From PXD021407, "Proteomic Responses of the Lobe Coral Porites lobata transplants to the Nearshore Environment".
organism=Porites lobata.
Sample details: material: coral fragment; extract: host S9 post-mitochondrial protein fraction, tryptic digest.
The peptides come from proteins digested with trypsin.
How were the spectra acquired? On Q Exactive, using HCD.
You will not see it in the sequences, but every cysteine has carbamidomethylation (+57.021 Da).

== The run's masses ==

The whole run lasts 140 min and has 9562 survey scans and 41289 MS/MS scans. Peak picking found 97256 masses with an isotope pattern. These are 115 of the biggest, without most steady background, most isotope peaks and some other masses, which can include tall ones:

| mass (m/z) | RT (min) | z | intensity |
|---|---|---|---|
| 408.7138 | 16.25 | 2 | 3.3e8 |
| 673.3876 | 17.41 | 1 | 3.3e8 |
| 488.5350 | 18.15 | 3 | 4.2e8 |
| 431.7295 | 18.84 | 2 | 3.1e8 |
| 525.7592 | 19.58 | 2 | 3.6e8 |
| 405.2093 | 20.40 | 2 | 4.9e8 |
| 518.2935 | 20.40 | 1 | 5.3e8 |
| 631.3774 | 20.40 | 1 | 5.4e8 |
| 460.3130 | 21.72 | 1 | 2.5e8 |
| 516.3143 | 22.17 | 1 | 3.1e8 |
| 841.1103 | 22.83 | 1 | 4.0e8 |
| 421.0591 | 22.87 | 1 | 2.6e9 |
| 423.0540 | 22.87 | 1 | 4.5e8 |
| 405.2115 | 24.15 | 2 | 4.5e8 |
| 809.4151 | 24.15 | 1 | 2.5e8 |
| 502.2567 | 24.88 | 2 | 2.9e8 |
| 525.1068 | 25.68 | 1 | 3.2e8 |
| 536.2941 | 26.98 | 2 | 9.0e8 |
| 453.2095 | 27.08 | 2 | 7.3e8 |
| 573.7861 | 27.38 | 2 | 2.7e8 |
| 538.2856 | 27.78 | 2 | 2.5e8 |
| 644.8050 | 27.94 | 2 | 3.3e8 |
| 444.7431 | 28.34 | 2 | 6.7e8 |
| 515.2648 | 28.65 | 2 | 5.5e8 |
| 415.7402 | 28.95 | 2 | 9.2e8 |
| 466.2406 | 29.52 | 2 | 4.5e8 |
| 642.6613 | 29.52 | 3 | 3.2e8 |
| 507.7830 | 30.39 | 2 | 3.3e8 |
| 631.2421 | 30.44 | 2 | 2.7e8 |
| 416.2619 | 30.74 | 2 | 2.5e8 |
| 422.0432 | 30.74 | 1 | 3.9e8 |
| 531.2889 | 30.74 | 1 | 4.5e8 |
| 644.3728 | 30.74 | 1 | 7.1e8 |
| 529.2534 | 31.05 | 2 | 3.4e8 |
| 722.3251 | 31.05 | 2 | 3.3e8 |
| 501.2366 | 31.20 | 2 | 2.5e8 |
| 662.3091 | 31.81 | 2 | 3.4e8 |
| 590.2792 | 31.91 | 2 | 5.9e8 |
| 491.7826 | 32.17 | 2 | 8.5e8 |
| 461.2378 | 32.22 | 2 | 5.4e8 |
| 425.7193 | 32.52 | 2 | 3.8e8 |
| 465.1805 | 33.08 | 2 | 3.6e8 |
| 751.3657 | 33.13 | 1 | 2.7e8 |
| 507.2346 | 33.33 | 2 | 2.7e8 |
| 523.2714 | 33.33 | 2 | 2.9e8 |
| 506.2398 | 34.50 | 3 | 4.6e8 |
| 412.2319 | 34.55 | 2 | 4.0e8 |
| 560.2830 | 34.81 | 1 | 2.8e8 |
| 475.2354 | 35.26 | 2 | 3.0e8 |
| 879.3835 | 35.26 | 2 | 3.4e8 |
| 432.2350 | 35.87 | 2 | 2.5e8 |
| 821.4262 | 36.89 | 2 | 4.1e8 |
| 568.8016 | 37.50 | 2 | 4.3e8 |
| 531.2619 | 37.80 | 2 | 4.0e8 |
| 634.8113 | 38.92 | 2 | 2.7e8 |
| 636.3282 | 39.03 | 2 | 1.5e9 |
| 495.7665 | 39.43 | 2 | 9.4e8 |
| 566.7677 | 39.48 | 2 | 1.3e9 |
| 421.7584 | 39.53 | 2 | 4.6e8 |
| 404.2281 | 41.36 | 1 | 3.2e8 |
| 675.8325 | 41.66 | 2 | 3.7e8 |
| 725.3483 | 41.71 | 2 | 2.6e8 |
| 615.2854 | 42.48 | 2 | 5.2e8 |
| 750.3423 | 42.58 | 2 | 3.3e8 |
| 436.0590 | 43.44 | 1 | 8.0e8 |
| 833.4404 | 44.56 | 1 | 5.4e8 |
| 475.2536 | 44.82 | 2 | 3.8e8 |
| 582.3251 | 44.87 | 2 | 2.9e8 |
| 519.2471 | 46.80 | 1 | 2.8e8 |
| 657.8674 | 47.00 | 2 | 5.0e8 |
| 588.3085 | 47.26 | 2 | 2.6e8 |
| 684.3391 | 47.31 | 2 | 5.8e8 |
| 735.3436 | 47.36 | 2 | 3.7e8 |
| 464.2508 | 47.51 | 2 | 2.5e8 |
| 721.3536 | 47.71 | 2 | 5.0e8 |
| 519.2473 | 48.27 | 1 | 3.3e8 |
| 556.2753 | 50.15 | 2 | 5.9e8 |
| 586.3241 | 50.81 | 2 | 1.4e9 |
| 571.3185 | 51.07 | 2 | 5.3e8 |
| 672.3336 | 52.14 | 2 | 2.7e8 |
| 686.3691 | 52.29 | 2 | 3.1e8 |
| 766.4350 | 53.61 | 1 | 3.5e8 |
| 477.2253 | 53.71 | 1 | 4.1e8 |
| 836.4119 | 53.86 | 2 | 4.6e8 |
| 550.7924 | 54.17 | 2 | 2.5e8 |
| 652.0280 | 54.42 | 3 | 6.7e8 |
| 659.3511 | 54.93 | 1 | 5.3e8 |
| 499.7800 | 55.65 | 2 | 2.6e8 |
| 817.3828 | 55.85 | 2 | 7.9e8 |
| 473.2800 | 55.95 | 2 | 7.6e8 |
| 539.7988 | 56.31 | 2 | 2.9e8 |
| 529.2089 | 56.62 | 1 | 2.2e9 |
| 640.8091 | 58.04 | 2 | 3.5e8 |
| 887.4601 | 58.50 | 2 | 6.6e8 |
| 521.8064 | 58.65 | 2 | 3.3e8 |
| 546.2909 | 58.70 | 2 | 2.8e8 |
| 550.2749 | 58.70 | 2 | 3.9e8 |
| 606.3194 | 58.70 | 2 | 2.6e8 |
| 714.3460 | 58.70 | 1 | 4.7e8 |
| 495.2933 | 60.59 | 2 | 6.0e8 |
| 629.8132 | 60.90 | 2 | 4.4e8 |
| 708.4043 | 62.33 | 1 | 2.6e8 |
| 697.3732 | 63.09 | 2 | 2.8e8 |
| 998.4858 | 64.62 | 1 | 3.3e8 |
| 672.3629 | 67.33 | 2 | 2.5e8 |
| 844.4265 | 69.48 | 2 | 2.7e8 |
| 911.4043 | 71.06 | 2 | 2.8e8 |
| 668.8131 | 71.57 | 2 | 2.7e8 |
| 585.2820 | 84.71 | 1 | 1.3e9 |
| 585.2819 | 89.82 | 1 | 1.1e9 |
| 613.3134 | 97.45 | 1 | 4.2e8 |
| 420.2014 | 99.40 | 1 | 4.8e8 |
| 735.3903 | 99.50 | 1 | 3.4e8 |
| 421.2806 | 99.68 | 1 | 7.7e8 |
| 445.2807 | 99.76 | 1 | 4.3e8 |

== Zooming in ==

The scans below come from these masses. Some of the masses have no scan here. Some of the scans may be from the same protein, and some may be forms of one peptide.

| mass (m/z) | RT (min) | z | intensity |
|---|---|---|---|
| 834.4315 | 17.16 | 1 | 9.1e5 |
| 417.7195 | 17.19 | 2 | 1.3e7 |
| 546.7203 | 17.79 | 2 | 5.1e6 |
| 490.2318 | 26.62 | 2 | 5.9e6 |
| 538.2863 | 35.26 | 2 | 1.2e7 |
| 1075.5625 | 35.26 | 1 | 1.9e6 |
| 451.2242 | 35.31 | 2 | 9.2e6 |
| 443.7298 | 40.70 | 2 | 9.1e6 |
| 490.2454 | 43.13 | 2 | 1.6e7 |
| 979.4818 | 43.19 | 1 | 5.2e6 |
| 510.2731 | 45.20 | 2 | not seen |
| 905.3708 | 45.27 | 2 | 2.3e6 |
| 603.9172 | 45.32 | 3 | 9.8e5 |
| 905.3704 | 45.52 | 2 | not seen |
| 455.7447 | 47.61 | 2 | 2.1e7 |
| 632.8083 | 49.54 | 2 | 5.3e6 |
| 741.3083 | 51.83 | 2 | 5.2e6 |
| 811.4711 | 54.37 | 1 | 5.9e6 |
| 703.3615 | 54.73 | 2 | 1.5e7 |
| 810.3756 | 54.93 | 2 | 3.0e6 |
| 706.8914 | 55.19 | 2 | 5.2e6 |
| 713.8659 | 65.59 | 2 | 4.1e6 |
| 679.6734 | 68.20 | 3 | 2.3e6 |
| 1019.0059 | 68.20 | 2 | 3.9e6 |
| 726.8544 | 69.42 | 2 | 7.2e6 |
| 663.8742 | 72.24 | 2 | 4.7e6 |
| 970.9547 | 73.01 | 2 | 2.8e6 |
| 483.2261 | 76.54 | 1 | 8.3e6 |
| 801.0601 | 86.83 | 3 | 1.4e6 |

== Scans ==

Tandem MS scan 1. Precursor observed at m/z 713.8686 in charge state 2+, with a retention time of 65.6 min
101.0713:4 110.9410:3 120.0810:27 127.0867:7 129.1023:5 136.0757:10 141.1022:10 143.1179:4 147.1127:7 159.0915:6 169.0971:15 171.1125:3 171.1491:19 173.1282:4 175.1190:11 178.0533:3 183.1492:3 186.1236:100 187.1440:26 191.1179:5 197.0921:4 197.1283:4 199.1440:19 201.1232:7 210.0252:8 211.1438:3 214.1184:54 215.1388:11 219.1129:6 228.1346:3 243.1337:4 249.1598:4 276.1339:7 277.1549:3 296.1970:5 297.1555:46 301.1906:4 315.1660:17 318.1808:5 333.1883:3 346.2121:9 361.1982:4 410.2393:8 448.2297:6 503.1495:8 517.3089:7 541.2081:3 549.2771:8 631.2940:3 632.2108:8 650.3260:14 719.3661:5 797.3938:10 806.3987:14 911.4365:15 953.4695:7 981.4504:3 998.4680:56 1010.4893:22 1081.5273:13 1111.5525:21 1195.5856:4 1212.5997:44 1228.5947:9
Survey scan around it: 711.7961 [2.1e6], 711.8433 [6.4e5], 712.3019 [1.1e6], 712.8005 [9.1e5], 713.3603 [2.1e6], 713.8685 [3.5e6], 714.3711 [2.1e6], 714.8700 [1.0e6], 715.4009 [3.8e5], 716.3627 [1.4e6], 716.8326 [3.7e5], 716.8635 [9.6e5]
Match: NVTISNFTTSWR selected as M+1, probability 90%
Fragment matches:
- Imm-F, 120.0810
- Imm-W, 159.0915
- int. VT-CO, 173.1282
- y1, 175.1190
- a2, 186.1236
- int. TI-CO, 187.1440
- b2-NH3, 197.0921
- int. TI-H2O, 197.1283
- int. VT, 201.1232
- b2, 214.1184
- int. TI, 215.1388
- b3-H2O, 297.1555
- b3, 315.1660
- y2, 361.1982
- b4-H2O, 410.2393
- y3, 448.2297
- y4, 549.2771
- y5, 650.3260
- y6, 797.3938
- y7, 911.4365
- y8-NH3, 981.4504
- y8, 998.4680
- y9, 1111.5525
- y10, 1212.5997

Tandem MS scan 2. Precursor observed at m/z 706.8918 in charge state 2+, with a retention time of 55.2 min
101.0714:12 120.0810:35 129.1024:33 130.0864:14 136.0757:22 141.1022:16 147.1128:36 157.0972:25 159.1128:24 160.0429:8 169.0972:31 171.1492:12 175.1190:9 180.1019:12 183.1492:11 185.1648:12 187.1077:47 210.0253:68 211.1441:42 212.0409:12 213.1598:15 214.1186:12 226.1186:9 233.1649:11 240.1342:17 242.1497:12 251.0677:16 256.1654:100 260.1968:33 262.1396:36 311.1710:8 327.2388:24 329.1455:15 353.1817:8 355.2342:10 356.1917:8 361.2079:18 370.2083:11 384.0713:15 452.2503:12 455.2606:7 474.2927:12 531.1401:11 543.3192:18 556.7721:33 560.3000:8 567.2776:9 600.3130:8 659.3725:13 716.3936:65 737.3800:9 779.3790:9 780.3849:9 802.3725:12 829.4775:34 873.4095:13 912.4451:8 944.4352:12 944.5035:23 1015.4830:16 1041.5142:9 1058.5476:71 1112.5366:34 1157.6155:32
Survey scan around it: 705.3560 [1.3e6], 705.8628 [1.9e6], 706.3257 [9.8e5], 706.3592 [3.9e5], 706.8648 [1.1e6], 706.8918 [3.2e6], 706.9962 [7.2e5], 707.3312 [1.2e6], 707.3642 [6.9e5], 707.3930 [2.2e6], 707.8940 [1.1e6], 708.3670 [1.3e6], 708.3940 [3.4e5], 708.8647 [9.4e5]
Match: VGVVNDLGGQLVDK, probability 99%
Fragment matches:
- Imm-Q, 101.0714
- a2, 129.1024
- y1-NH3, 130.0864
- y1, 147.1128
- b2, 157.0972
- int. LV-CO, 185.1648
- int. LV, 213.1598
- int. VN, 214.1186
- int. QL, 242.1497
- b3, 256.1654
- y2, 262.1396
- a4, 327.2388
- int. VND, 329.1455
- b4, 355.2342
- int. LGGQ, 356.1917
- y3, 361.2079
- int. GVVN, 370.2083
- b5-NH3, 452.2503
- y4, 474.2927
- b6-NH3, 567.2776
- y6, 659.3725
- y7, 716.3936
- b8-NH3, 737.3800
- y8, 829.4775
- y9, 944.5035
- y10-NH3, 1041.5142
- y10, 1058.5476
- y11, 1157.6155

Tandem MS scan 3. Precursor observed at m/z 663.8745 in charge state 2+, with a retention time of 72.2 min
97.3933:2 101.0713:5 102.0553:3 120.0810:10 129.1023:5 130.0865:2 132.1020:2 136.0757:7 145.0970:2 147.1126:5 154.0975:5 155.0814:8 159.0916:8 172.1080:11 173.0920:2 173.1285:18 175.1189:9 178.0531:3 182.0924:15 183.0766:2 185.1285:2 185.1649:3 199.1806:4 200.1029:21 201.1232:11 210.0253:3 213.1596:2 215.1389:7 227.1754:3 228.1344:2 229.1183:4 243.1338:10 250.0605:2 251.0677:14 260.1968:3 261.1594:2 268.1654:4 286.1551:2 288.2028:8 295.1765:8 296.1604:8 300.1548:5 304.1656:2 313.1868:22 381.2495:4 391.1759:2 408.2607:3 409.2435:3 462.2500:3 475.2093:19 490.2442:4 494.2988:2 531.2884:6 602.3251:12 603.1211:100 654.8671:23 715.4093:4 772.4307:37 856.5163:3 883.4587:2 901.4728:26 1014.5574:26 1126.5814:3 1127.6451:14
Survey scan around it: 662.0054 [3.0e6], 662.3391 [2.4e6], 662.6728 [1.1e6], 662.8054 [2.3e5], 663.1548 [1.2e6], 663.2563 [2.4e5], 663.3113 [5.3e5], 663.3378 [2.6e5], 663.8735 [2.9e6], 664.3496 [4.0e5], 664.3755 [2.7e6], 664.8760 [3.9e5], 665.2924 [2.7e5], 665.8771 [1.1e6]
Match: QAILEGLANELR, probability 99%
Fragment matches:
- a1, 101.0713
- Imm-E, 102.0553
- a2, 172.1080
- y1, 175.1189
- b2-H2O, 182.0924
- b2-NH3, 183.0766
- int. AI, 185.1285
- int. IL-CO, 199.1806
- b2, 200.1029
- int. LE-CO, 215.1389
- int. IL, 227.1754
- int. LE, 243.1338
- y2, 288.2028
- b3-H2O, 295.1765
- b3-NH3, 296.1604
- int. LEG, 300.1548
- b3, 313.1868
- b4-H2O, 408.2607
- b4-NH3, 409.2435
- y4, 531.2884
- y5, 602.3251
- precursor-H2O++, 654.8671
- y6, 715.4093
- y7, 772.4307
- y8-H2O, 883.4587
- y8, 901.4728
- y9, 1014.5574
- y10, 1127.6451

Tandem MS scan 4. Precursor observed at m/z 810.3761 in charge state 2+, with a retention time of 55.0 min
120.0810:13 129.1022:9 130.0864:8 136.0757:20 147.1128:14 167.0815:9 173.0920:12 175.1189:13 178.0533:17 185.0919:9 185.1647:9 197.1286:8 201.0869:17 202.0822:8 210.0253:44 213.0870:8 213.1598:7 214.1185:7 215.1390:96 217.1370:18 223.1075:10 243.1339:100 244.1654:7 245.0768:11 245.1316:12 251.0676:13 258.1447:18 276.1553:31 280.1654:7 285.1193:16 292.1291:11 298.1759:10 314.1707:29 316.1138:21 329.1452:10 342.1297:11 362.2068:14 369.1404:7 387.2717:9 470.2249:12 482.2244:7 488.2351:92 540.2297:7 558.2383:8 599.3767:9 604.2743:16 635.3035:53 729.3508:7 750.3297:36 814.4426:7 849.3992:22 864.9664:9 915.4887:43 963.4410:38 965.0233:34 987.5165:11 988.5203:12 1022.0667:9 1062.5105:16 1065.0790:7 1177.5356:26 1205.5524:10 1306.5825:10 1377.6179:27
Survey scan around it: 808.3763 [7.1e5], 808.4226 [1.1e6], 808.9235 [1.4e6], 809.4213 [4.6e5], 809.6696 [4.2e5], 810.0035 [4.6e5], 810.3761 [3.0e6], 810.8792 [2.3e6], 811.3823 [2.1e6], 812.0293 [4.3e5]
Match: LEAEDVNVDFPDEK, probability 99%
Fragment matches:
- Imm-F, 120.0810
- y1-H2O, 129.1022
- y1-NH3, 130.0864
- y1, 147.1128
- int. EA-CO, 173.0920
- int. PD-CO, 185.0919
- int. EA, 201.0869
- int. PD, 213.0870
- int. VN, 214.1185
- a2, 215.1390
- b2, 243.1339
- int. ED, 245.0768
- y2-H2O, 258.1447
- y2, 276.1553
- b3, 314.1707
- int. AED, 316.1138
- int. DVN, 329.1452
- int. PDE, 342.1297
- y4-H2O, 470.2249
- y8++, 482.2244
- y4, 488.2351
- b5-H2O, 540.2297
- b5, 558.2383
- y5, 635.3035
- y6, 750.3297
- y7, 849.3992
- y8, 963.4410
- y9, 1062.5105
- y10, 1177.5356
- y11, 1306.5825
- y12, 1377.6179

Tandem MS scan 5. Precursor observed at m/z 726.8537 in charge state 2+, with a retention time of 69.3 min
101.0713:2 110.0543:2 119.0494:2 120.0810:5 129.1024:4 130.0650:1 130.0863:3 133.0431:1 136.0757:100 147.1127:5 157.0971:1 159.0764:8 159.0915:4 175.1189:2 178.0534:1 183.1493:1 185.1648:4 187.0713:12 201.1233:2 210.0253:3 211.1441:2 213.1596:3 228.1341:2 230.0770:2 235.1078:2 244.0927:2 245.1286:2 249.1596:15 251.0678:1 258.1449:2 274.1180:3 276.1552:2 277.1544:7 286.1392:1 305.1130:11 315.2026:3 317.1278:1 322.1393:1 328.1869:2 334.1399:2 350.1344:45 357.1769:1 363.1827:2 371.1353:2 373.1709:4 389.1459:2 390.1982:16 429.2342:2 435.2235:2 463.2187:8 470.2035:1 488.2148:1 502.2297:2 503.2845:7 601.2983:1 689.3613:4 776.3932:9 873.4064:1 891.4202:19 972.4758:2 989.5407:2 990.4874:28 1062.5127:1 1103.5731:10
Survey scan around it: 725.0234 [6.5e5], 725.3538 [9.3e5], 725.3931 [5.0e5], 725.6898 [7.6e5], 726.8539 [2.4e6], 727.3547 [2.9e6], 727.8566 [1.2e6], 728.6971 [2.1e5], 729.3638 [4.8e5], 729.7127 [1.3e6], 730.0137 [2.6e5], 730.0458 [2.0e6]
Match: DAYIVDSWINEK, probability 99%
Fragment matches:
- y1-H2O, 129.1024
- y1-NH3, 130.0863
- Imm-Y, 136.0757
- y1, 147.1127
- a2, 159.0764
- Imm-W, 159.0915
- int. IV-CO, 185.1648
- b2, 187.0713
- int. IV, 213.1596
- int. IN, 228.1341
- int. AY, 235.1078
- int. NE, 244.0927
- int. YI-CO, 249.1596
- y2-H2O, 258.1449
- int. SW, 274.1180
- y2, 276.1552
- int. YI, 277.1544
- a3, 322.1393
- int. IVD, 328.1869
- b3, 350.1344
- int. INE, 357.1769
- int. DSW-H2O, 371.1353
- y3-NH3, 373.1709
- int. DSW, 389.1459
- y3, 390.1982
- a4, 435.2235
- b4, 463.2187
- int. VDSW, 488.2148
- int. DSWI, 502.2297
- y4, 503.2845
- y5, 689.3613
- y6, 776.3932
- y7-H2O, 873.4064
- y7, 891.4202
- y8-H2O, 972.4758
- y8, 990.4874
- y9, 1103.5731

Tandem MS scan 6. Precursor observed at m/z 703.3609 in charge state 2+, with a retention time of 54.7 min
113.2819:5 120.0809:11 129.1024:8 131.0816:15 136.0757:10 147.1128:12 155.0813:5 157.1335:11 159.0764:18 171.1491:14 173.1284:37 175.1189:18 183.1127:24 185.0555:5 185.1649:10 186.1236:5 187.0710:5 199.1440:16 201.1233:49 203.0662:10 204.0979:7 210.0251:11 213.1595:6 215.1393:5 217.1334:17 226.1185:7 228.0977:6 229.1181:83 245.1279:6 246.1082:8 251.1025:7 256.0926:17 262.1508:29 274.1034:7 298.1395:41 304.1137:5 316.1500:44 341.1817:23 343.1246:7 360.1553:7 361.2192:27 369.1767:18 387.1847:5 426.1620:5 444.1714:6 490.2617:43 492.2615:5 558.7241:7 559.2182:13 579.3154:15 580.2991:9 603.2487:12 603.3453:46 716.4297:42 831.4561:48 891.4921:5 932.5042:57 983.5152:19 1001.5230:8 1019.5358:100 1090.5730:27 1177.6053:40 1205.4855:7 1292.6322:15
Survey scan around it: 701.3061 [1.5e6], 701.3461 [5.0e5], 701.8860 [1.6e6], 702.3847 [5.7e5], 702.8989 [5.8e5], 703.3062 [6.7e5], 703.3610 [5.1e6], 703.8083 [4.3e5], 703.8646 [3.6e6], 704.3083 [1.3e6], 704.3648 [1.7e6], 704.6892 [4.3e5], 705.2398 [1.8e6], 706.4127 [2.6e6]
Match: LDSASTDLLEVSR, probability 99%
Fragment matches:
- int. SA-CO, 131.0816
- int. SA, 159.0764
- y1, 175.1189
- int. DS-H2O, 185.0555
- a2, 201.1233
- int. DS, 203.0662
- int. SAS-H2O, 228.0977
- b2, 229.1181
- int. SAS, 246.1082
- int. DSA-H2O, 256.0926
- y2, 262.1508
- int. DSA, 274.1034
- b3-H2O, 298.1395
- int. STD, 304.1137
- b3, 316.1500
- y3, 361.2192
- b4-H2O, 369.1767
- b4, 387.1847
- y4, 490.2617
- y11-H2O++, 580.2991
- y5, 603.3453
- y6, 716.4297
- y7, 831.4561
- y8, 932.5042
- y9-H2O, 1001.5230
- y9, 1019.5358
- y10, 1090.5730
- y11, 1177.6053
- y12, 1292.6322

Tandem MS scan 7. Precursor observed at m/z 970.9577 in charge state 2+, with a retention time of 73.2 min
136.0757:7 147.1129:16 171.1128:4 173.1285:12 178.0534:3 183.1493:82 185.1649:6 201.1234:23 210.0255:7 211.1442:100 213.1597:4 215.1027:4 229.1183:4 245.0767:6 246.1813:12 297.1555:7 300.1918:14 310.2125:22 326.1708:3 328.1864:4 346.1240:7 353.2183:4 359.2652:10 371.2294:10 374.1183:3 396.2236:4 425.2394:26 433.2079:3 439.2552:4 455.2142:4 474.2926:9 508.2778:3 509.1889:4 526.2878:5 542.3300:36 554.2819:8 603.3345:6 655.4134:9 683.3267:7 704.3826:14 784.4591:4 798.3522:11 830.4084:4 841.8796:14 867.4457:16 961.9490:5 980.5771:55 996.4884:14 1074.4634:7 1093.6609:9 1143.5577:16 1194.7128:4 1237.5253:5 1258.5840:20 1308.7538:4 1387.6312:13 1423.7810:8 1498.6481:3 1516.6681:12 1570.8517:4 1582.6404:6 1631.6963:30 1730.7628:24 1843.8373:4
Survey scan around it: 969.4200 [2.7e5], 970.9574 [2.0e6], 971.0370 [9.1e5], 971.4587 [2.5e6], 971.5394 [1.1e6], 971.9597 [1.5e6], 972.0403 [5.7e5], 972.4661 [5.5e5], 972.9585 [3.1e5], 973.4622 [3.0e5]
Match: no reliable match

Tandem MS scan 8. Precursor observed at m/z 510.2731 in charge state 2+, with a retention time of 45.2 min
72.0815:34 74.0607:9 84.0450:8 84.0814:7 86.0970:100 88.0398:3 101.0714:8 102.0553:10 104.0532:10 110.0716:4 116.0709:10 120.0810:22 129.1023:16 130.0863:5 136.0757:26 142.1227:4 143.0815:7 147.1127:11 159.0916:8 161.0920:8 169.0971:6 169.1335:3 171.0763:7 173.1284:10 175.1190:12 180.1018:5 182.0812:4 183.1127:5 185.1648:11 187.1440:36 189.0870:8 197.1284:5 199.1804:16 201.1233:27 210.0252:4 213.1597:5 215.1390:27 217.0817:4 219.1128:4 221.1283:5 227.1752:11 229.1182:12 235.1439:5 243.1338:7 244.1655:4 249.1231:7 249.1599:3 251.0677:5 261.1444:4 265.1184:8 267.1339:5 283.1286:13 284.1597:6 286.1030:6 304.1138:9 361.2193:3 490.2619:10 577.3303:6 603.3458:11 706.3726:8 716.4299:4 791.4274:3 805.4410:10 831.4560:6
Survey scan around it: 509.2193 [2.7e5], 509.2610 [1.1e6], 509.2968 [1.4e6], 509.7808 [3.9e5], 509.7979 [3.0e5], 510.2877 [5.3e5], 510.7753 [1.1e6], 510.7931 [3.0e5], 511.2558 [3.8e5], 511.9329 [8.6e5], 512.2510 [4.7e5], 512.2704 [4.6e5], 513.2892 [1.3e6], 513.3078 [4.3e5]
Compared with scan 6, the neutral mass is about 386.18 Da lighter. Recurring here: scan 6's y1, y3, y4, y5, y6 and y7.
Match: STDLLEVSR, probability 90%
Fragment matches:
- Imm-V, 72.0815
- Imm-T, 74.0607
- Imm-E-H2O, 84.0450
- Imm-L/I, 86.0970
- Imm-D, 88.0398
- Imm-E, 102.0553
- a2, 161.0920
- b2-H2O, 171.0763
- y1, 175.1190
- b2, 189.0870
- b3-H2O, 286.1030
- b3, 304.1138
- y3, 361.2193
- y4, 490.2619
- y5, 603.3458
- y6, 716.4299
- y7, 831.4560

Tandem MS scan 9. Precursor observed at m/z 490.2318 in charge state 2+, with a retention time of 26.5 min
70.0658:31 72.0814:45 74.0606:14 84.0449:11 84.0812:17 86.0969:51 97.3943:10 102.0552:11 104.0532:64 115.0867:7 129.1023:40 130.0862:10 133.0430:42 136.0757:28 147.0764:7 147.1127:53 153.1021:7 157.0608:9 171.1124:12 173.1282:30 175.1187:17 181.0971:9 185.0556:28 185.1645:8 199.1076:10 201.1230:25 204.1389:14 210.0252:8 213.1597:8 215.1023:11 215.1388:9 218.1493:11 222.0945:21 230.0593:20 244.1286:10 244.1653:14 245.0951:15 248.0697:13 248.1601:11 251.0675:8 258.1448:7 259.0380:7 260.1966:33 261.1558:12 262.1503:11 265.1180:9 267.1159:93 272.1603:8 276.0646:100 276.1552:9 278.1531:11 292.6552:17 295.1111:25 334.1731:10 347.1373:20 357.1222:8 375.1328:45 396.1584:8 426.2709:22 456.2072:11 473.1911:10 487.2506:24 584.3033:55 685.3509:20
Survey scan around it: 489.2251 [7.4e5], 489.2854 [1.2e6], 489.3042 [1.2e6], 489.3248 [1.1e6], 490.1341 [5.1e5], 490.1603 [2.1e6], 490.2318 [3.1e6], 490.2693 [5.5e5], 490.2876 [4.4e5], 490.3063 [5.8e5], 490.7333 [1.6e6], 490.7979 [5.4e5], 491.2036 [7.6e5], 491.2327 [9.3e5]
Match: MYTPPENK, probability 95%
Fragment matches:
- Imm-P, 70.0658
- Imm-T, 74.0606
- Imm-E-H2O, 84.0449
- Imm-K-NH3, 84.0812
- Imm-E, 102.0552
- Imm-M, 104.0532
- y1-H2O, 129.1023
- y1-NH3, 130.0862
- Imm-Y, 136.0757
- y1, 147.1127
- y4++, 244.1286
- y2, 261.1558
- a2, 267.1159
- y5++, 292.6552
- b2, 295.1111
- y6-H2O++, 334.1731
- b3, 396.1584
- y4, 487.2506
- y5, 584.3033
- y6, 685.3509

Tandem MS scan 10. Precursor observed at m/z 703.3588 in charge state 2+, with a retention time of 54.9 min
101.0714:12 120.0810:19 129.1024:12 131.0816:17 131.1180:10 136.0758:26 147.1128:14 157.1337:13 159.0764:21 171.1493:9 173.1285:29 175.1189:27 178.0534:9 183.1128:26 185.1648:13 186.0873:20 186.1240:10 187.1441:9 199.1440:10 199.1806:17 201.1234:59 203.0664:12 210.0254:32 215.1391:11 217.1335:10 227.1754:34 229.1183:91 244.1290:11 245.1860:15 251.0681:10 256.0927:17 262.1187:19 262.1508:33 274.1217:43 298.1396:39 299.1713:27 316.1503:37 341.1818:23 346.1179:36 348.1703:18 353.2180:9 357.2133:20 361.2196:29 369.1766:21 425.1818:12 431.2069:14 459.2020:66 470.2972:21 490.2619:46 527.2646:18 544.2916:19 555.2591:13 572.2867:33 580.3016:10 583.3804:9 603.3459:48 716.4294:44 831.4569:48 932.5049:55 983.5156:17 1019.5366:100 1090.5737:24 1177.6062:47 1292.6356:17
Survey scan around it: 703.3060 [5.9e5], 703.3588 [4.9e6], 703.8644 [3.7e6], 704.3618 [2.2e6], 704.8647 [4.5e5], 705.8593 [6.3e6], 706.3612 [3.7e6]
Same precursor as scan 6 and at about the same time. Recurring here: scan 6's y5, y6, y7, y8, y9, y10, y11 and y12.
Match: LDSASTDLLEVSR, probability 90%
Fragment matches:
- int. SA-CO, 131.0816
- int. SA, 159.0764
- y1, 175.1189
- int. LL-CO, 199.1806
- a2, 201.1234
- int. DS, 203.0664
- int. LL, 227.1754
- b2, 229.1183
- y2, 262.1508
- b3-H2O, 298.1396
- b3, 316.1503
- y3, 361.2196
- b4-H2O, 369.1766
- y4, 490.2619
- y11-H2O++, 580.3016
- y5, 603.3459
- y6, 716.4294
- y7, 831.4569
- y8, 932.5049
- y9, 1019.5366
- y10, 1090.5737
- y11, 1177.6062
- y12, 1292.6356

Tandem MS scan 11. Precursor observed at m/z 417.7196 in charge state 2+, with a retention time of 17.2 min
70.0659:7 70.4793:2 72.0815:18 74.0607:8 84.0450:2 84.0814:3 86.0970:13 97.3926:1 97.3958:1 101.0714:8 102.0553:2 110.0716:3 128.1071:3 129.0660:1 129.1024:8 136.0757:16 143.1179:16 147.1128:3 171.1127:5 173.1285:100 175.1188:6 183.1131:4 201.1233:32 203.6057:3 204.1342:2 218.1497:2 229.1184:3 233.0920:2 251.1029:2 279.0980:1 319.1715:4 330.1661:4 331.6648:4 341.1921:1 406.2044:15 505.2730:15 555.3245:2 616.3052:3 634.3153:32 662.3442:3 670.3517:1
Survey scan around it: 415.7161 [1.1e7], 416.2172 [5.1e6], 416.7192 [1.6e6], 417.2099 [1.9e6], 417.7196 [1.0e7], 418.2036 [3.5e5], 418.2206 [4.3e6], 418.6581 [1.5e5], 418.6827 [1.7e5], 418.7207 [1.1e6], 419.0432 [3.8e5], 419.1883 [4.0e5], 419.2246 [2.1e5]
Match: TVEVSGSR, probability 99%
Fragment matches:
- Imm-V, 72.0815
- a1, 74.0607
- Imm-E-H2O, 84.0450
- Imm-E, 102.0553
- a2, 173.1285
- y1, 175.1188
- b2-H2O, 183.1131
- b2, 201.1233
- y4++, 203.6057
- int. VE, 229.1184
- y3, 319.1715
- b3, 330.1661
- y4, 406.2044
- y5, 505.2730
- y6-H2O, 616.3052
- y6, 634.3153

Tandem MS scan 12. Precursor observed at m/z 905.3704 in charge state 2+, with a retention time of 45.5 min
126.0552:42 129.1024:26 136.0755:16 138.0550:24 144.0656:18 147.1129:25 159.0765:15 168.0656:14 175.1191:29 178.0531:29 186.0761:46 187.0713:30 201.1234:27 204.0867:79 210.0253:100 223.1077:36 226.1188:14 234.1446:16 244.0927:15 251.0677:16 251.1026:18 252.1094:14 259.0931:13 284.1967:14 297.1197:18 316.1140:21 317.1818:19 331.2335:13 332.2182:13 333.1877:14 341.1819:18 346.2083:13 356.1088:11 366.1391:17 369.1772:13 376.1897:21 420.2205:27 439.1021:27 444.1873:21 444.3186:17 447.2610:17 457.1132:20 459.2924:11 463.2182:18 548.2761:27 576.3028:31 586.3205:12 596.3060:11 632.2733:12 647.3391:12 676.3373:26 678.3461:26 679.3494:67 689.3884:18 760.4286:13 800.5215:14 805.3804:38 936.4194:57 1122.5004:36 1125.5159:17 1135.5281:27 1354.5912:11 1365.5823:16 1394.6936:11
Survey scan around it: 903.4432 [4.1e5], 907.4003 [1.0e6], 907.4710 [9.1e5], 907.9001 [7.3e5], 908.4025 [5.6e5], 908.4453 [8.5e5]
Match: DAEEDQWMEQQSSAR, probability 99%
Fragment matches:
- a2, 159.0765
- y1, 175.1191
- b2, 187.0713
- b3, 316.1140
- y3, 333.1877
- y4, 420.2205
- y5, 548.2761
- y6, 676.3373
- y7, 805.3804
- y8, 936.4194
- y9, 1122.5004
- y11, 1365.5823

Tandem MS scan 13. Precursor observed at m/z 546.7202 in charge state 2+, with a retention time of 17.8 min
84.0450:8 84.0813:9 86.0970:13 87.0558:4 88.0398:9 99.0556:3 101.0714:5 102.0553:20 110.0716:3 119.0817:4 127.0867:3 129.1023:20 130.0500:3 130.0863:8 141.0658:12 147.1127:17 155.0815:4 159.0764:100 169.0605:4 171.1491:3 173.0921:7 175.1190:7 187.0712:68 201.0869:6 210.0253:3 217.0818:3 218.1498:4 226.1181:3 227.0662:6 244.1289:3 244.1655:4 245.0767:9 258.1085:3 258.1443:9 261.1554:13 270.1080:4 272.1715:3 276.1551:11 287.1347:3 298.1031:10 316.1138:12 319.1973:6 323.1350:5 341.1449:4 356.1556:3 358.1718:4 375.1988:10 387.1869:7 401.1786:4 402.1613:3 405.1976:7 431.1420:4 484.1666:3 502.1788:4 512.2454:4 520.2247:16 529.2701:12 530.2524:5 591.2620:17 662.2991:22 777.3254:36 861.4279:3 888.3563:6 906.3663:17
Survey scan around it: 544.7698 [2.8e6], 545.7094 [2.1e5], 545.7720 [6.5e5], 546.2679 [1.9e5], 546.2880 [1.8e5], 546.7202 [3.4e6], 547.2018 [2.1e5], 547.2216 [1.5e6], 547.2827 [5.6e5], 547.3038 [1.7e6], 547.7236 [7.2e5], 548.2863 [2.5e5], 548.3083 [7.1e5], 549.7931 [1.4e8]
Match: DAEDAADEEK, probability 99%
Fragment matches:
- Imm-E-H2O, 84.0450
- Imm-K-NH3, 84.0813
- a1, 88.0398
- Imm-E, 102.0553
- y1-H2O, 129.1023
- y1-NH3, 130.0863
- y1, 147.1127
- a2, 159.0764
- b2-H2O, 169.0605
- int. AE-CO, 173.0921
- b2, 187.0712
- int. AE, 201.0869
- int. ED-CO, 217.0818
- int. ED-H2O, 227.0662
- int. ED, 245.0767
- int. DAA, 258.1085
- y2-H2O, 258.1443
- y2, 276.1551
- b3-H2O, 298.1031
- b3, 316.1138
- y3-H2O, 387.1869
- y3, 405.1976
- b4, 431.1420
- b5-H2O, 484.1666
- b5, 502.1788
- y4, 520.2247
- y5, 591.2620
- y6, 662.2991
- y7, 777.3254
- y8-H2O, 888.3563
- y8, 906.3663

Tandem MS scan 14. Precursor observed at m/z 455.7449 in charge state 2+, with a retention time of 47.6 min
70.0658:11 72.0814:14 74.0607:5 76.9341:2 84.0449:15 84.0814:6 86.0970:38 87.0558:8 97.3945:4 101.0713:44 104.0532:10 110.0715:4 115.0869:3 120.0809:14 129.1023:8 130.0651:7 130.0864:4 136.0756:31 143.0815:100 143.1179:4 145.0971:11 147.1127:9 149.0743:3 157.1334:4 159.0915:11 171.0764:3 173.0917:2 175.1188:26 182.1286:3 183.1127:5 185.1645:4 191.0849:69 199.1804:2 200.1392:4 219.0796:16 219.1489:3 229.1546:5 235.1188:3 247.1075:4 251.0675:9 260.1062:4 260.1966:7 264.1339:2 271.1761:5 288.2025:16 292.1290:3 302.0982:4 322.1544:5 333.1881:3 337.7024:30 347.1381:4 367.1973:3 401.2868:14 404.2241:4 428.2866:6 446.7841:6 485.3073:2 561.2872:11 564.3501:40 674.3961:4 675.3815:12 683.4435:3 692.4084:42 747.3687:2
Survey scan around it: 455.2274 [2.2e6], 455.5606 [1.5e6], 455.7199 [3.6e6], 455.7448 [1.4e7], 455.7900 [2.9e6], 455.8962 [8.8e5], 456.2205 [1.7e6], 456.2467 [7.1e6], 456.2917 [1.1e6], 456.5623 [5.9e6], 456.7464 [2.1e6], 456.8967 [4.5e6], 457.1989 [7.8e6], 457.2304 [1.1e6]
Match: M(ox)AQYLLR, probability 50%; or M(ox)AQYILR, probability 50%
Fragment matches (first sequence):
- Imm-Q-NH3, 84.0449
- Imm-L/I, 86.0970
- Imm-Q, 101.0713
- Imm-M, 104.0532
- Imm-Y, 136.0756
- y1, 175.1188
- a2, 191.0849
- b2, 219.0796
- int. QY-CO, 264.1339
- y2-NH3, 271.1761
- y2, 288.2025
- int. QY, 292.1290
- b3, 347.1381
- y3, 401.2868
- y4, 564.3501
- y5-NH3, 675.3815
- y5, 692.4084

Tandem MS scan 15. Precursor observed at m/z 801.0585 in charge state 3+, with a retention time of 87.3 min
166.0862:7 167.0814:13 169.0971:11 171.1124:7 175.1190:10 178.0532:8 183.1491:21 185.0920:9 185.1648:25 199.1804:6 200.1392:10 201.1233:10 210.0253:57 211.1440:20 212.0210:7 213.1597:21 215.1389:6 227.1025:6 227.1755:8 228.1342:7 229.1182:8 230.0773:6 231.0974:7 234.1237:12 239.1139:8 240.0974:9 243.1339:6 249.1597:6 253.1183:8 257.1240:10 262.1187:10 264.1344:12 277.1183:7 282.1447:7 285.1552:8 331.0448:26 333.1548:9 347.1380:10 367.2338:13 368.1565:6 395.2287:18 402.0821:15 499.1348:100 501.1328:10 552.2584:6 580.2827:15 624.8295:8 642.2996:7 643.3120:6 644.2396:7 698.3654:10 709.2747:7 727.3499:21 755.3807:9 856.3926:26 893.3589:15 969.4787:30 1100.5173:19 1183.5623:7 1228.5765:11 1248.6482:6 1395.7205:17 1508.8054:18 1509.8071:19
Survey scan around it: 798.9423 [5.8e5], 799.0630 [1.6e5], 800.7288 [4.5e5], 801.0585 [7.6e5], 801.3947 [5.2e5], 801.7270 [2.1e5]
Match: NFANTLVGVQ(deam)QQMLEFNQYR, probability 35%; or NFAN(deam)TLVGVQQQMLEFNQYR, probability 30%; or NFANTLVGVQQ(deam)QMLEFNQYR, probability 25%; or another sequence or form, probability 10%
Fragment matches (first sequence):
- y1, 175.1190
- a2, 234.1237
- b2, 262.1187
- b3, 333.1548
- y4, 580.2827
- y5, 727.3499
- y6, 856.3926
- y7, 969.4787
- y8, 1100.5173
- y9, 1228.5765

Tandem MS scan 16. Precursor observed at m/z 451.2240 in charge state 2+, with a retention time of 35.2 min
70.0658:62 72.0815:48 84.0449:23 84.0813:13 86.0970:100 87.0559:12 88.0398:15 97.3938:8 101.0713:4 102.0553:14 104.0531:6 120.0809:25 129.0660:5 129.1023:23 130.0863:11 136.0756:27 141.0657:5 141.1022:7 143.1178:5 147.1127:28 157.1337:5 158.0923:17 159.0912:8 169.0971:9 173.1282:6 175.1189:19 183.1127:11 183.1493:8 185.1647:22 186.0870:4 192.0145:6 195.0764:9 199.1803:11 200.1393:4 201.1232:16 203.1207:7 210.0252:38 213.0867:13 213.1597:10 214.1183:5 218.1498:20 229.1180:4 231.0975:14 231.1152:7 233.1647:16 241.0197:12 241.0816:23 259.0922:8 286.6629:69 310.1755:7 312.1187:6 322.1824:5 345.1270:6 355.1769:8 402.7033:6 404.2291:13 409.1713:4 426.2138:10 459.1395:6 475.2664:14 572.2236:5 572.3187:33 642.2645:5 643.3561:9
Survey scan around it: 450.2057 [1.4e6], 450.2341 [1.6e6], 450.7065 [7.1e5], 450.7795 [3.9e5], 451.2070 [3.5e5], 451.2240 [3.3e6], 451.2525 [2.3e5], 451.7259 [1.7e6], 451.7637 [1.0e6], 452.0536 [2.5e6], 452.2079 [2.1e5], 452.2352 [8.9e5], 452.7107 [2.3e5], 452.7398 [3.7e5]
Match: EEAPAWAK, probability 98%
Fragment matches:
- Imm-P, 70.0658
- Imm-E-H2O, 84.0449
- Imm-K-NH3, 84.0813
- a1, 102.0553
- y1-H2O, 129.1023
- y1-NH3, 130.0863
- y1, 147.1127
- Imm-W, 159.0912
- y2-H2O, 200.1393
- y2-NH3, 201.1232
- y2, 218.1498
- a2, 231.0975
- b2-H2O, 241.0816
- b2, 259.0922
- y5++, 286.6629
- b3-H2O, 312.1187
- y6++, 322.1824
- int. PAW, 355.1769
- y3, 404.2291
- b4-H2O, 409.1713
- int. APAW, 426.2138
- y4, 475.2664
- y5, 572.3187
- y6, 643.3561

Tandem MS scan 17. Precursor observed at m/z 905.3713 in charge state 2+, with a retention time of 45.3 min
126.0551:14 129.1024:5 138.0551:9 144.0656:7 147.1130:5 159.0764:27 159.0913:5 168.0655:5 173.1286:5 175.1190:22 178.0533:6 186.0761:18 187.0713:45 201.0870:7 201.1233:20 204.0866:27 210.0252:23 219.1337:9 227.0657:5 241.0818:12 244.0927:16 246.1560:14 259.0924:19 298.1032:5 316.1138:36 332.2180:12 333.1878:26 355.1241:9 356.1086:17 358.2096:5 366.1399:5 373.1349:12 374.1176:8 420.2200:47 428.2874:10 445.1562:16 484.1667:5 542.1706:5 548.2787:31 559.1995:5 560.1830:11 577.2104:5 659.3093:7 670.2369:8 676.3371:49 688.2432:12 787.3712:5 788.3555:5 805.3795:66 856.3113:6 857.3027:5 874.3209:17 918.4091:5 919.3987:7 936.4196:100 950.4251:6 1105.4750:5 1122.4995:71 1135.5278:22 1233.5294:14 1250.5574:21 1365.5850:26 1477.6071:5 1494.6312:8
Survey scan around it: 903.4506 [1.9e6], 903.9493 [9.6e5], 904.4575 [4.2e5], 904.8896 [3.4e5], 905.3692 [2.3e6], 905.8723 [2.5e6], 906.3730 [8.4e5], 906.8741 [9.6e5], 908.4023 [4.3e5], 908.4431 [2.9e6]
Same precursor as scan 12 and at about the same time. The peaks in common include scan 12's y3, y4, y5, y6, y7, y8, y9 and y11.
Match: DAEEDQWMEQQSSAR, probability 99%
Fragment matches:
- a2, 159.0764
- Imm-W, 159.0913
- y1, 175.1190
- b2, 187.0713
- int. AE, 201.0870
- int. EE-H2O, 241.0818
- int. DQ, 244.0927
- y2, 246.1560
- int. EE, 259.0924
- b3-H2O, 298.1032
- b3, 316.1138
- y3, 333.1878
- int. EDQ-H2O, 355.1241
- int. EED-H2O, 356.1086
- int. EDQ, 373.1349
- int. EED, 374.1176
- y4, 420.2200
- b4, 445.1562
- b5-H2O, 542.1706
- y5, 548.2787
- b5, 560.1830
- y6-NH3, 659.3093
- b6-H2O, 670.2369
- y6, 676.3371
- b6, 688.2432
- y7-H2O, 787.3712
- y7-NH3, 788.3555
- y7, 805.3795
- b7-H2O, 856.3113
- b7-NH3, 857.3027
- b7, 874.3209
- y8-H2O, 918.4091
- y8-NH3, 919.3987
- y8, 936.4196
- y9-NH3, 1105.4750
- y9, 1122.4995
- y10-NH3, 1233.5294
- y10, 1250.5574
- y11, 1365.5850
- y12-NH3, 1477.6071
- y12, 1494.6312

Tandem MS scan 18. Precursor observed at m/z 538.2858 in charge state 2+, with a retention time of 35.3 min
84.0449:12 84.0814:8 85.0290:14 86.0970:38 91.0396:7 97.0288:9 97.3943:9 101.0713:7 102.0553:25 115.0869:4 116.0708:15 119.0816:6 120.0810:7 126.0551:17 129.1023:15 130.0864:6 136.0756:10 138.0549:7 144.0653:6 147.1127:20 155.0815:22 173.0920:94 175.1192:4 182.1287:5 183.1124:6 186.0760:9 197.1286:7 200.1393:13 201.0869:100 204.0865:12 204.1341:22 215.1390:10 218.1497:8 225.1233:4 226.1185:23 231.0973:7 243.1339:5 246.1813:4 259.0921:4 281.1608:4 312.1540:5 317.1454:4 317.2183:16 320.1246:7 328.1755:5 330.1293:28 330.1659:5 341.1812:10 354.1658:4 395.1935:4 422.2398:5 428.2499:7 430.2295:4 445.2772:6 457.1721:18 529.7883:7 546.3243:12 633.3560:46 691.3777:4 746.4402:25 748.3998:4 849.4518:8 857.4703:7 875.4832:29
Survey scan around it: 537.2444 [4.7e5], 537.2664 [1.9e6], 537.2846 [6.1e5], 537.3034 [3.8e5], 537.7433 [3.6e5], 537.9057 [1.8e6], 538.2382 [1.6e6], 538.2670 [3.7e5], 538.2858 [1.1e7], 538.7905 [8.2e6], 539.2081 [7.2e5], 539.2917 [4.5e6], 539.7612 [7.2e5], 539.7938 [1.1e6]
Match: AEELSTQLGK, probability 99%
Fragment matches:
- Imm-E-H2O, 84.0449
- Imm-K-NH3, 84.0814
- Imm-L/I, 86.0970
- Imm-Q, 101.0713
- Imm-E, 102.0553
- y1-H2O, 129.1023
- y1-NH3, 130.0864
- y1, 147.1127
- a2, 173.0920
- b2, 201.0869
- y2, 204.1341
- int. EL-CO, 215.1390
- int. EL-H2O, 225.1233
- int. EE-CO, 231.0973
- int. EL, 243.1339
- int. EE, 259.0921
- int. ELS-H2O, 312.1540
- int. STQ, 317.1454
- y3, 317.2183
- b3, 330.1293
- int. ELS, 330.1659
- y4-NH3, 428.2499
- int. LSTQ, 430.2295
- y4, 445.2772
- y5, 546.3243
- y6, 633.3560
- y7, 746.4402
- y8-H2O, 857.4703
- y8, 875.4832

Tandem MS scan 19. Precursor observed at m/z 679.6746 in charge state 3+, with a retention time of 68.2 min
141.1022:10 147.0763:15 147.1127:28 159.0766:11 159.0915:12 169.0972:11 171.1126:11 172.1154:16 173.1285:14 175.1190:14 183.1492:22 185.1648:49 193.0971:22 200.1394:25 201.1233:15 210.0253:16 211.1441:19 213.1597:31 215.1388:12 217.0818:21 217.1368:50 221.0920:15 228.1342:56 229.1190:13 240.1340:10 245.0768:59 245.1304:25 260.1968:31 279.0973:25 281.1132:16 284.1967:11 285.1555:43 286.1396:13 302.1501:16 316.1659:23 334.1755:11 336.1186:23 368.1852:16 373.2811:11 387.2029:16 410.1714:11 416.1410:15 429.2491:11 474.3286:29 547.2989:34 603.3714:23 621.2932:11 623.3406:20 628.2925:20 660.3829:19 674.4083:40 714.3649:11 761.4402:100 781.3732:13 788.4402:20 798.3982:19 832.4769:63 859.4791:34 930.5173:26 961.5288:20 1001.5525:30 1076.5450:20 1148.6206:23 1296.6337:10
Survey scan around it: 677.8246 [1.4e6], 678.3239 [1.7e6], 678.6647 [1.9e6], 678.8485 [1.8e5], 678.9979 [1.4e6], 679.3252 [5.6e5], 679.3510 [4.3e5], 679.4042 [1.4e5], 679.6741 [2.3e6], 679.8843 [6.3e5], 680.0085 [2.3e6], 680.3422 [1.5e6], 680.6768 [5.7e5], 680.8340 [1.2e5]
Match: IVANDDLGYDEASAETLLK, probability 99%
Fragment matches:
- y1, 147.1127
- a2, 185.1648
- b2, 213.1597
- y2, 260.1968
- b3, 284.1967
- int. VAN, 285.1555
- int. DLG, 286.1396
- int. LGY, 334.1755
- int. GYD, 336.1186
- y3, 373.2811
- int. ANDD, 416.1410
- y4, 474.3286
- y5, 603.3714
- b6, 628.2925
- y6, 674.4083
- y7, 761.4402
- b8-NH3, 781.3732
- b8, 798.3982
- y8, 832.4769
- y9, 961.5288
- y10, 1076.5450
- y12, 1296.6337

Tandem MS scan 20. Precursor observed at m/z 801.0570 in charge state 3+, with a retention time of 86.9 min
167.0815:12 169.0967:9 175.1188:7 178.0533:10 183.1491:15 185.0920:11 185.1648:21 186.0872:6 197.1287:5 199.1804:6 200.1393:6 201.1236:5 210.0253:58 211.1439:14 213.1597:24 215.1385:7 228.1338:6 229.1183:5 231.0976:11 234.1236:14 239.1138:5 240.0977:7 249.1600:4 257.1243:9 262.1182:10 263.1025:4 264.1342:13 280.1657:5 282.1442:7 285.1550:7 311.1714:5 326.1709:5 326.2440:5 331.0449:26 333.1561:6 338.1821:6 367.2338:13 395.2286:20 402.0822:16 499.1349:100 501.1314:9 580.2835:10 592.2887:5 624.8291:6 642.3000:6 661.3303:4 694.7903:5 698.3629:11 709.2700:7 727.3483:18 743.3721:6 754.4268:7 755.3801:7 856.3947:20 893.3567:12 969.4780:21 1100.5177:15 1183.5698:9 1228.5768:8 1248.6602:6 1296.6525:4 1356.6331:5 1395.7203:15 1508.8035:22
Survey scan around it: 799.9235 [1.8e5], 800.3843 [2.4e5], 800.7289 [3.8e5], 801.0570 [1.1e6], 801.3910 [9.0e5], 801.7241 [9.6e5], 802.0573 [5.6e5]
Match: NFANTLVGVQ(deam)QQMLEFNQYR, probability 65%; or NFAN(deam)TLVGVQQQMLEFNQYR, probability 15%; or NFANTLVGVQQ(deam)QMLEFNQYR, probability 5%; or NFANTLVGVQQQMLEFNQYR selected as M+1, probability 5%
Fragment matches (first sequence):
- y1, 175.1188
- a2, 234.1236
- b2, 262.1182
- b3, 333.1561
- y2, 338.1821
- y4, 580.2835
- b6, 661.3303
- y5, 727.3483
- b7-NH3, 743.3721
- y6, 856.3947
- y7, 969.4780
- y8, 1100.5177
- y9, 1228.5768
- y10, 1356.6331

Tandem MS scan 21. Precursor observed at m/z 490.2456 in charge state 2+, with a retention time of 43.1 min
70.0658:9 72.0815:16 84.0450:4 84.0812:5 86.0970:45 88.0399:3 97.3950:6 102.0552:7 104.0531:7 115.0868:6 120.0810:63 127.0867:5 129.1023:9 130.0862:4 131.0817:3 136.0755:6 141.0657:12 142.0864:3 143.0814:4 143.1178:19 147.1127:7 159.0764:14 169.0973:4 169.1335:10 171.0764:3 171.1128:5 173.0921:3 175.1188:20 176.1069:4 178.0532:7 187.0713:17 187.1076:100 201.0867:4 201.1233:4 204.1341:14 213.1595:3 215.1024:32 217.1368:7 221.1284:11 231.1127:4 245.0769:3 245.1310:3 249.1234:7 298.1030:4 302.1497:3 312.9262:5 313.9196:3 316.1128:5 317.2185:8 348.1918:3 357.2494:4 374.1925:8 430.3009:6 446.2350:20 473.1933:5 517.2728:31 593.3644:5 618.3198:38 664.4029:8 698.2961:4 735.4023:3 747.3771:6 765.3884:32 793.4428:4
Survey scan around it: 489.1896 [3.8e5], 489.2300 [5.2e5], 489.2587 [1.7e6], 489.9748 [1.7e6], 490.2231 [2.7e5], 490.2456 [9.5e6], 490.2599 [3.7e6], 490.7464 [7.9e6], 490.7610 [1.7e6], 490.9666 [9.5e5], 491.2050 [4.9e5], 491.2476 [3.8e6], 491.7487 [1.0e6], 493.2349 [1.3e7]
Match: DVFTAAAER, probability 98%
Fragment matches:
- Imm-V, 72.0815
- Imm-E-H2O, 84.0450
- a1, 88.0399
- Imm-E, 102.0552
- int. AA-CO, 115.0868
- Imm-F, 120.0810
- int. AA, 143.0814
- int. TA, 173.0921
- y1, 175.1188
- a2, 187.1076
- int. AE, 201.0867
- b2, 215.1024
- int. FT-CO, 221.1284
- int. FT-H2O, 231.1127
- int. FT, 249.1234
- int. VFT, 348.1918
- y7-H2O++, 374.1925
- y4, 446.2350
- y5, 517.2728
- y6, 618.3198
- y7-H2O, 747.3771
- y7, 765.3884

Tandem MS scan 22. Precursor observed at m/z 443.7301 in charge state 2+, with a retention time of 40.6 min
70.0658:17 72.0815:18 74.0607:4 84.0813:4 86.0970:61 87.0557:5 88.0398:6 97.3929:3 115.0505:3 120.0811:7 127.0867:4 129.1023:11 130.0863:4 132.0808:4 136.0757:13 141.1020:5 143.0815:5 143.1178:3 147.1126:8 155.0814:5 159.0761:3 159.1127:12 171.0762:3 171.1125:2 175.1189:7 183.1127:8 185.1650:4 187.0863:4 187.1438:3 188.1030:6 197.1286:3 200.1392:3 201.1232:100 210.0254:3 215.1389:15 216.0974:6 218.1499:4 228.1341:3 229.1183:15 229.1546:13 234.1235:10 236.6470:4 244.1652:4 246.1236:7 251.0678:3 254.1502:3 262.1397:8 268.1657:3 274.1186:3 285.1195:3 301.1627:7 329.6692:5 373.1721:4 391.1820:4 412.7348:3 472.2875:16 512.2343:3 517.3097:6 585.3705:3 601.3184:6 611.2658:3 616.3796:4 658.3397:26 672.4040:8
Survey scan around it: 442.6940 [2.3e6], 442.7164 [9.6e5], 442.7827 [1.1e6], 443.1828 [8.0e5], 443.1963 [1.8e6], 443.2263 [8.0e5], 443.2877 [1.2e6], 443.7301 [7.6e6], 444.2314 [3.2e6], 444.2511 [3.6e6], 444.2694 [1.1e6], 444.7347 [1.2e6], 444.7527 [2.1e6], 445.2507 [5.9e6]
Match: DLGPLEDK, probability 98%
Fragment matches:
- Imm-P, 70.0658
- Imm-K-NH3, 84.0813
- Imm-L/I, 86.0970
- a1, 88.0398
- int. GP-CO, 127.0867
- y1-H2O, 129.1023
- y1-NH3, 130.0863
- int. LG-CO, 143.1178
- y1, 147.1126
- int. GP, 155.0814
- int. LG, 171.1125
- a2, 201.1232
- b2, 229.1183
- y2, 262.1397
- int. LGP, 268.1657
- y5++, 301.1627
- y3-H2O, 373.1721
- y3, 391.1820
- y5, 601.3184
- y6, 658.3397

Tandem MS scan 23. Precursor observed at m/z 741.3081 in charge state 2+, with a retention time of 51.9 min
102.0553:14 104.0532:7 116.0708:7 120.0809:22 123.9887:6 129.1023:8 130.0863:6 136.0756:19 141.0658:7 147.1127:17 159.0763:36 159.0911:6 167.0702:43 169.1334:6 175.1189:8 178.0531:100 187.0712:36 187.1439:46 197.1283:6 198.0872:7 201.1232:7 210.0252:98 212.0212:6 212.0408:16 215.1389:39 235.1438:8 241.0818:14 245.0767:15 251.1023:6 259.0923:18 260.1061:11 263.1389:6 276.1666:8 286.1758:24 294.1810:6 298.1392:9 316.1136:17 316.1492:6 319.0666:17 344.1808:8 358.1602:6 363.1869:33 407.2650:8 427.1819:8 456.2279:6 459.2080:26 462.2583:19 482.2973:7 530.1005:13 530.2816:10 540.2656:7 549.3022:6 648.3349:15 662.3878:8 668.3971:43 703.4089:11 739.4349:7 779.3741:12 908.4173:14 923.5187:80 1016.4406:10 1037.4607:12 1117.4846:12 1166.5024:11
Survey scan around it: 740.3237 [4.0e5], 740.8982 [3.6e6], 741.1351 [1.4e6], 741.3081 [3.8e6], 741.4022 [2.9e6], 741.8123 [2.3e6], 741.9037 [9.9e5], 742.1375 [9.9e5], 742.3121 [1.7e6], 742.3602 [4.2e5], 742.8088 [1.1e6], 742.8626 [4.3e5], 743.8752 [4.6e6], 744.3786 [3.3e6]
Match: DAEEEEMWVSEK, probability 99%
Fragment matches:
- Imm-E, 102.0553
- Imm-M, 104.0532
- y1-H2O, 129.1023
- y1-NH3, 130.0863
- y1, 147.1127
- a2, 159.0763
- Imm-W, 159.0911
- b2, 187.0712
- int. VSE-H2O, 298.1392
- b3, 316.1136
- int. VSE, 316.1492
- y3, 363.1869
- y4, 462.2583
- y5, 648.3349
- y6, 779.3741
- y7, 908.4173
- y8, 1037.4607
- y9, 1166.5024

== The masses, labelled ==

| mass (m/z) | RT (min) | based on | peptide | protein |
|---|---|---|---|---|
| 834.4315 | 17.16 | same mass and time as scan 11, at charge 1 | TVEVSGSR | Calponin-homology (CH) domain-containing protein (A0ABN8P0T3) |
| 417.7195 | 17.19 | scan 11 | TVEVSGSR | Calponin-homology (CH) domain-containing protein (A0ABN8P0T3) |
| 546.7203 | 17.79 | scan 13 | DAEDAADEEK | Uncharacterized protein (A0ABN8Q7F7) |
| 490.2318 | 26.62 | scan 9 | MYTPPENK | Calponin-homology (CH) domain-containing protein (A0ABN8P0T3) |
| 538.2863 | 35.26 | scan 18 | AEELSTQLGK | Uncharacterized protein (A0ABN8Q7F7) |
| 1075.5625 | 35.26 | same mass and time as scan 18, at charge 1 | AEELSTQLGK | Uncharacterized protein (A0ABN8Q7F7) |
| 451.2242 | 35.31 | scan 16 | EEAPAWAK | Uncharacterized protein (A0ABN8Q7F7) |
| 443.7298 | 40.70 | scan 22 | DLGPLEDK | Calponin-homology (CH) domain-containing protein (A0ABN8P0T3) |
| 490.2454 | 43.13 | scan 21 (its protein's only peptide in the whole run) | DVFTAAAER | Proteasome subunit beta (A0ABN8QUG6) (rests on one peptide) |
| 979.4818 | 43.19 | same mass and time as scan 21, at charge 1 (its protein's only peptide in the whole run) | DVFTAAAER | Proteasome subunit beta (A0ABN8QUG6) (rests on one peptide) |
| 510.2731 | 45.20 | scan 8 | STDLLEVSR | Calponin-homology (CH) domain-containing protein (A0ABN8P0T3) |
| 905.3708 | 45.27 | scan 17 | DAEEDQWMEQQSSAR | Calponin-homology (CH) domain-containing protein (A0ABN8P0T3) |
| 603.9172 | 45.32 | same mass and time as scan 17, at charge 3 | DAEEDQWMEQQSSAR | Calponin-homology (CH) domain-containing protein (A0ABN8P0T3) |
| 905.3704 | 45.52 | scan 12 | DAEEDQWMEQQSSAR | Calponin-homology (CH) domain-containing protein (A0ABN8P0T3) |
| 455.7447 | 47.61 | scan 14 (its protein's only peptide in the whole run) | M(ox)AQYLLR (I or L uncertain) | Uncharacterized protein (A0ABN8N5V1) (rests on one peptide) |
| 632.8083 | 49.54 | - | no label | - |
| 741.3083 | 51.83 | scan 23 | DAEEEEMWVSEK | Calponin-homology (CH) domain-containing protein (A0ABN8P0T3) |
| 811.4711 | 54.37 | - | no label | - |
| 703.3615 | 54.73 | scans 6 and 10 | LDSASTDLLEVSR | Calponin-homology (CH) domain-containing protein (A0ABN8P0T3) |
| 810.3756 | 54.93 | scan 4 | LEAEDVNVDFPDEK | Calponin-homology (CH) domain-containing protein (A0ABN8P0T3) |
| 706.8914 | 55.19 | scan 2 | VGVVNDLGGQLVDK | Calponin-homology (CH) domain-containing protein (A0ABN8P0T3) |
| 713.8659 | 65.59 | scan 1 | NVTISNFTTSWR selected as M+1 | Calponin-homology (CH) domain-containing protein (A0ABN8P0T3) |
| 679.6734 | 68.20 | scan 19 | IVANDDLGYDEASAETLLK | Calponin-homology (CH) domain-containing protein (A0ABN8P0T3) |
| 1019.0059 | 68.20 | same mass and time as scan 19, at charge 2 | IVANDDLGYDEASAETLLK | Calponin-homology (CH) domain-containing protein (A0ABN8P0T3) |
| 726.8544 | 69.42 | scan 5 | DAYIVDSWINEK | Calponin-homology (CH) domain-containing protein (A0ABN8P0T3) |
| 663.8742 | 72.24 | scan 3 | QAILEGLANELR | Uncharacterized protein (A0ABN8Q7F7) |
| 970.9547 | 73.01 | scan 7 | no label | - |
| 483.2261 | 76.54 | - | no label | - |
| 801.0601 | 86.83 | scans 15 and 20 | NFANTLVGVQ(deam)QQMLEFNQYR (uncertain) | Calponin-homology (CH) domain-containing protein (A0ABN8P0T3) |

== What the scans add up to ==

- Scans 1, 2, 4, 5, 6, 8, 9, 10, 11, 12, 15, 17, 19, 20, 22 and 23: 13 peptides of Calponin-homology (CH) domain-containing protein (PLOB_00033707, A0ABN8P0T3). These scans cover residues 9-21, 58-72, 225-236, 284-297, 315-322, 362-381, 413-420, 681-692, 801-819, 892-903, 943-956 and 1044-1051 of its 1911 residues.
- Scans 3, 13, 16 and 18: 4 peptides of Uncharacterized protein (PLOB_00003347, A0ABN8Q7F7). These scans cover residues 24-33, 162-173, 208-217 and 338-345 of its 666 residues.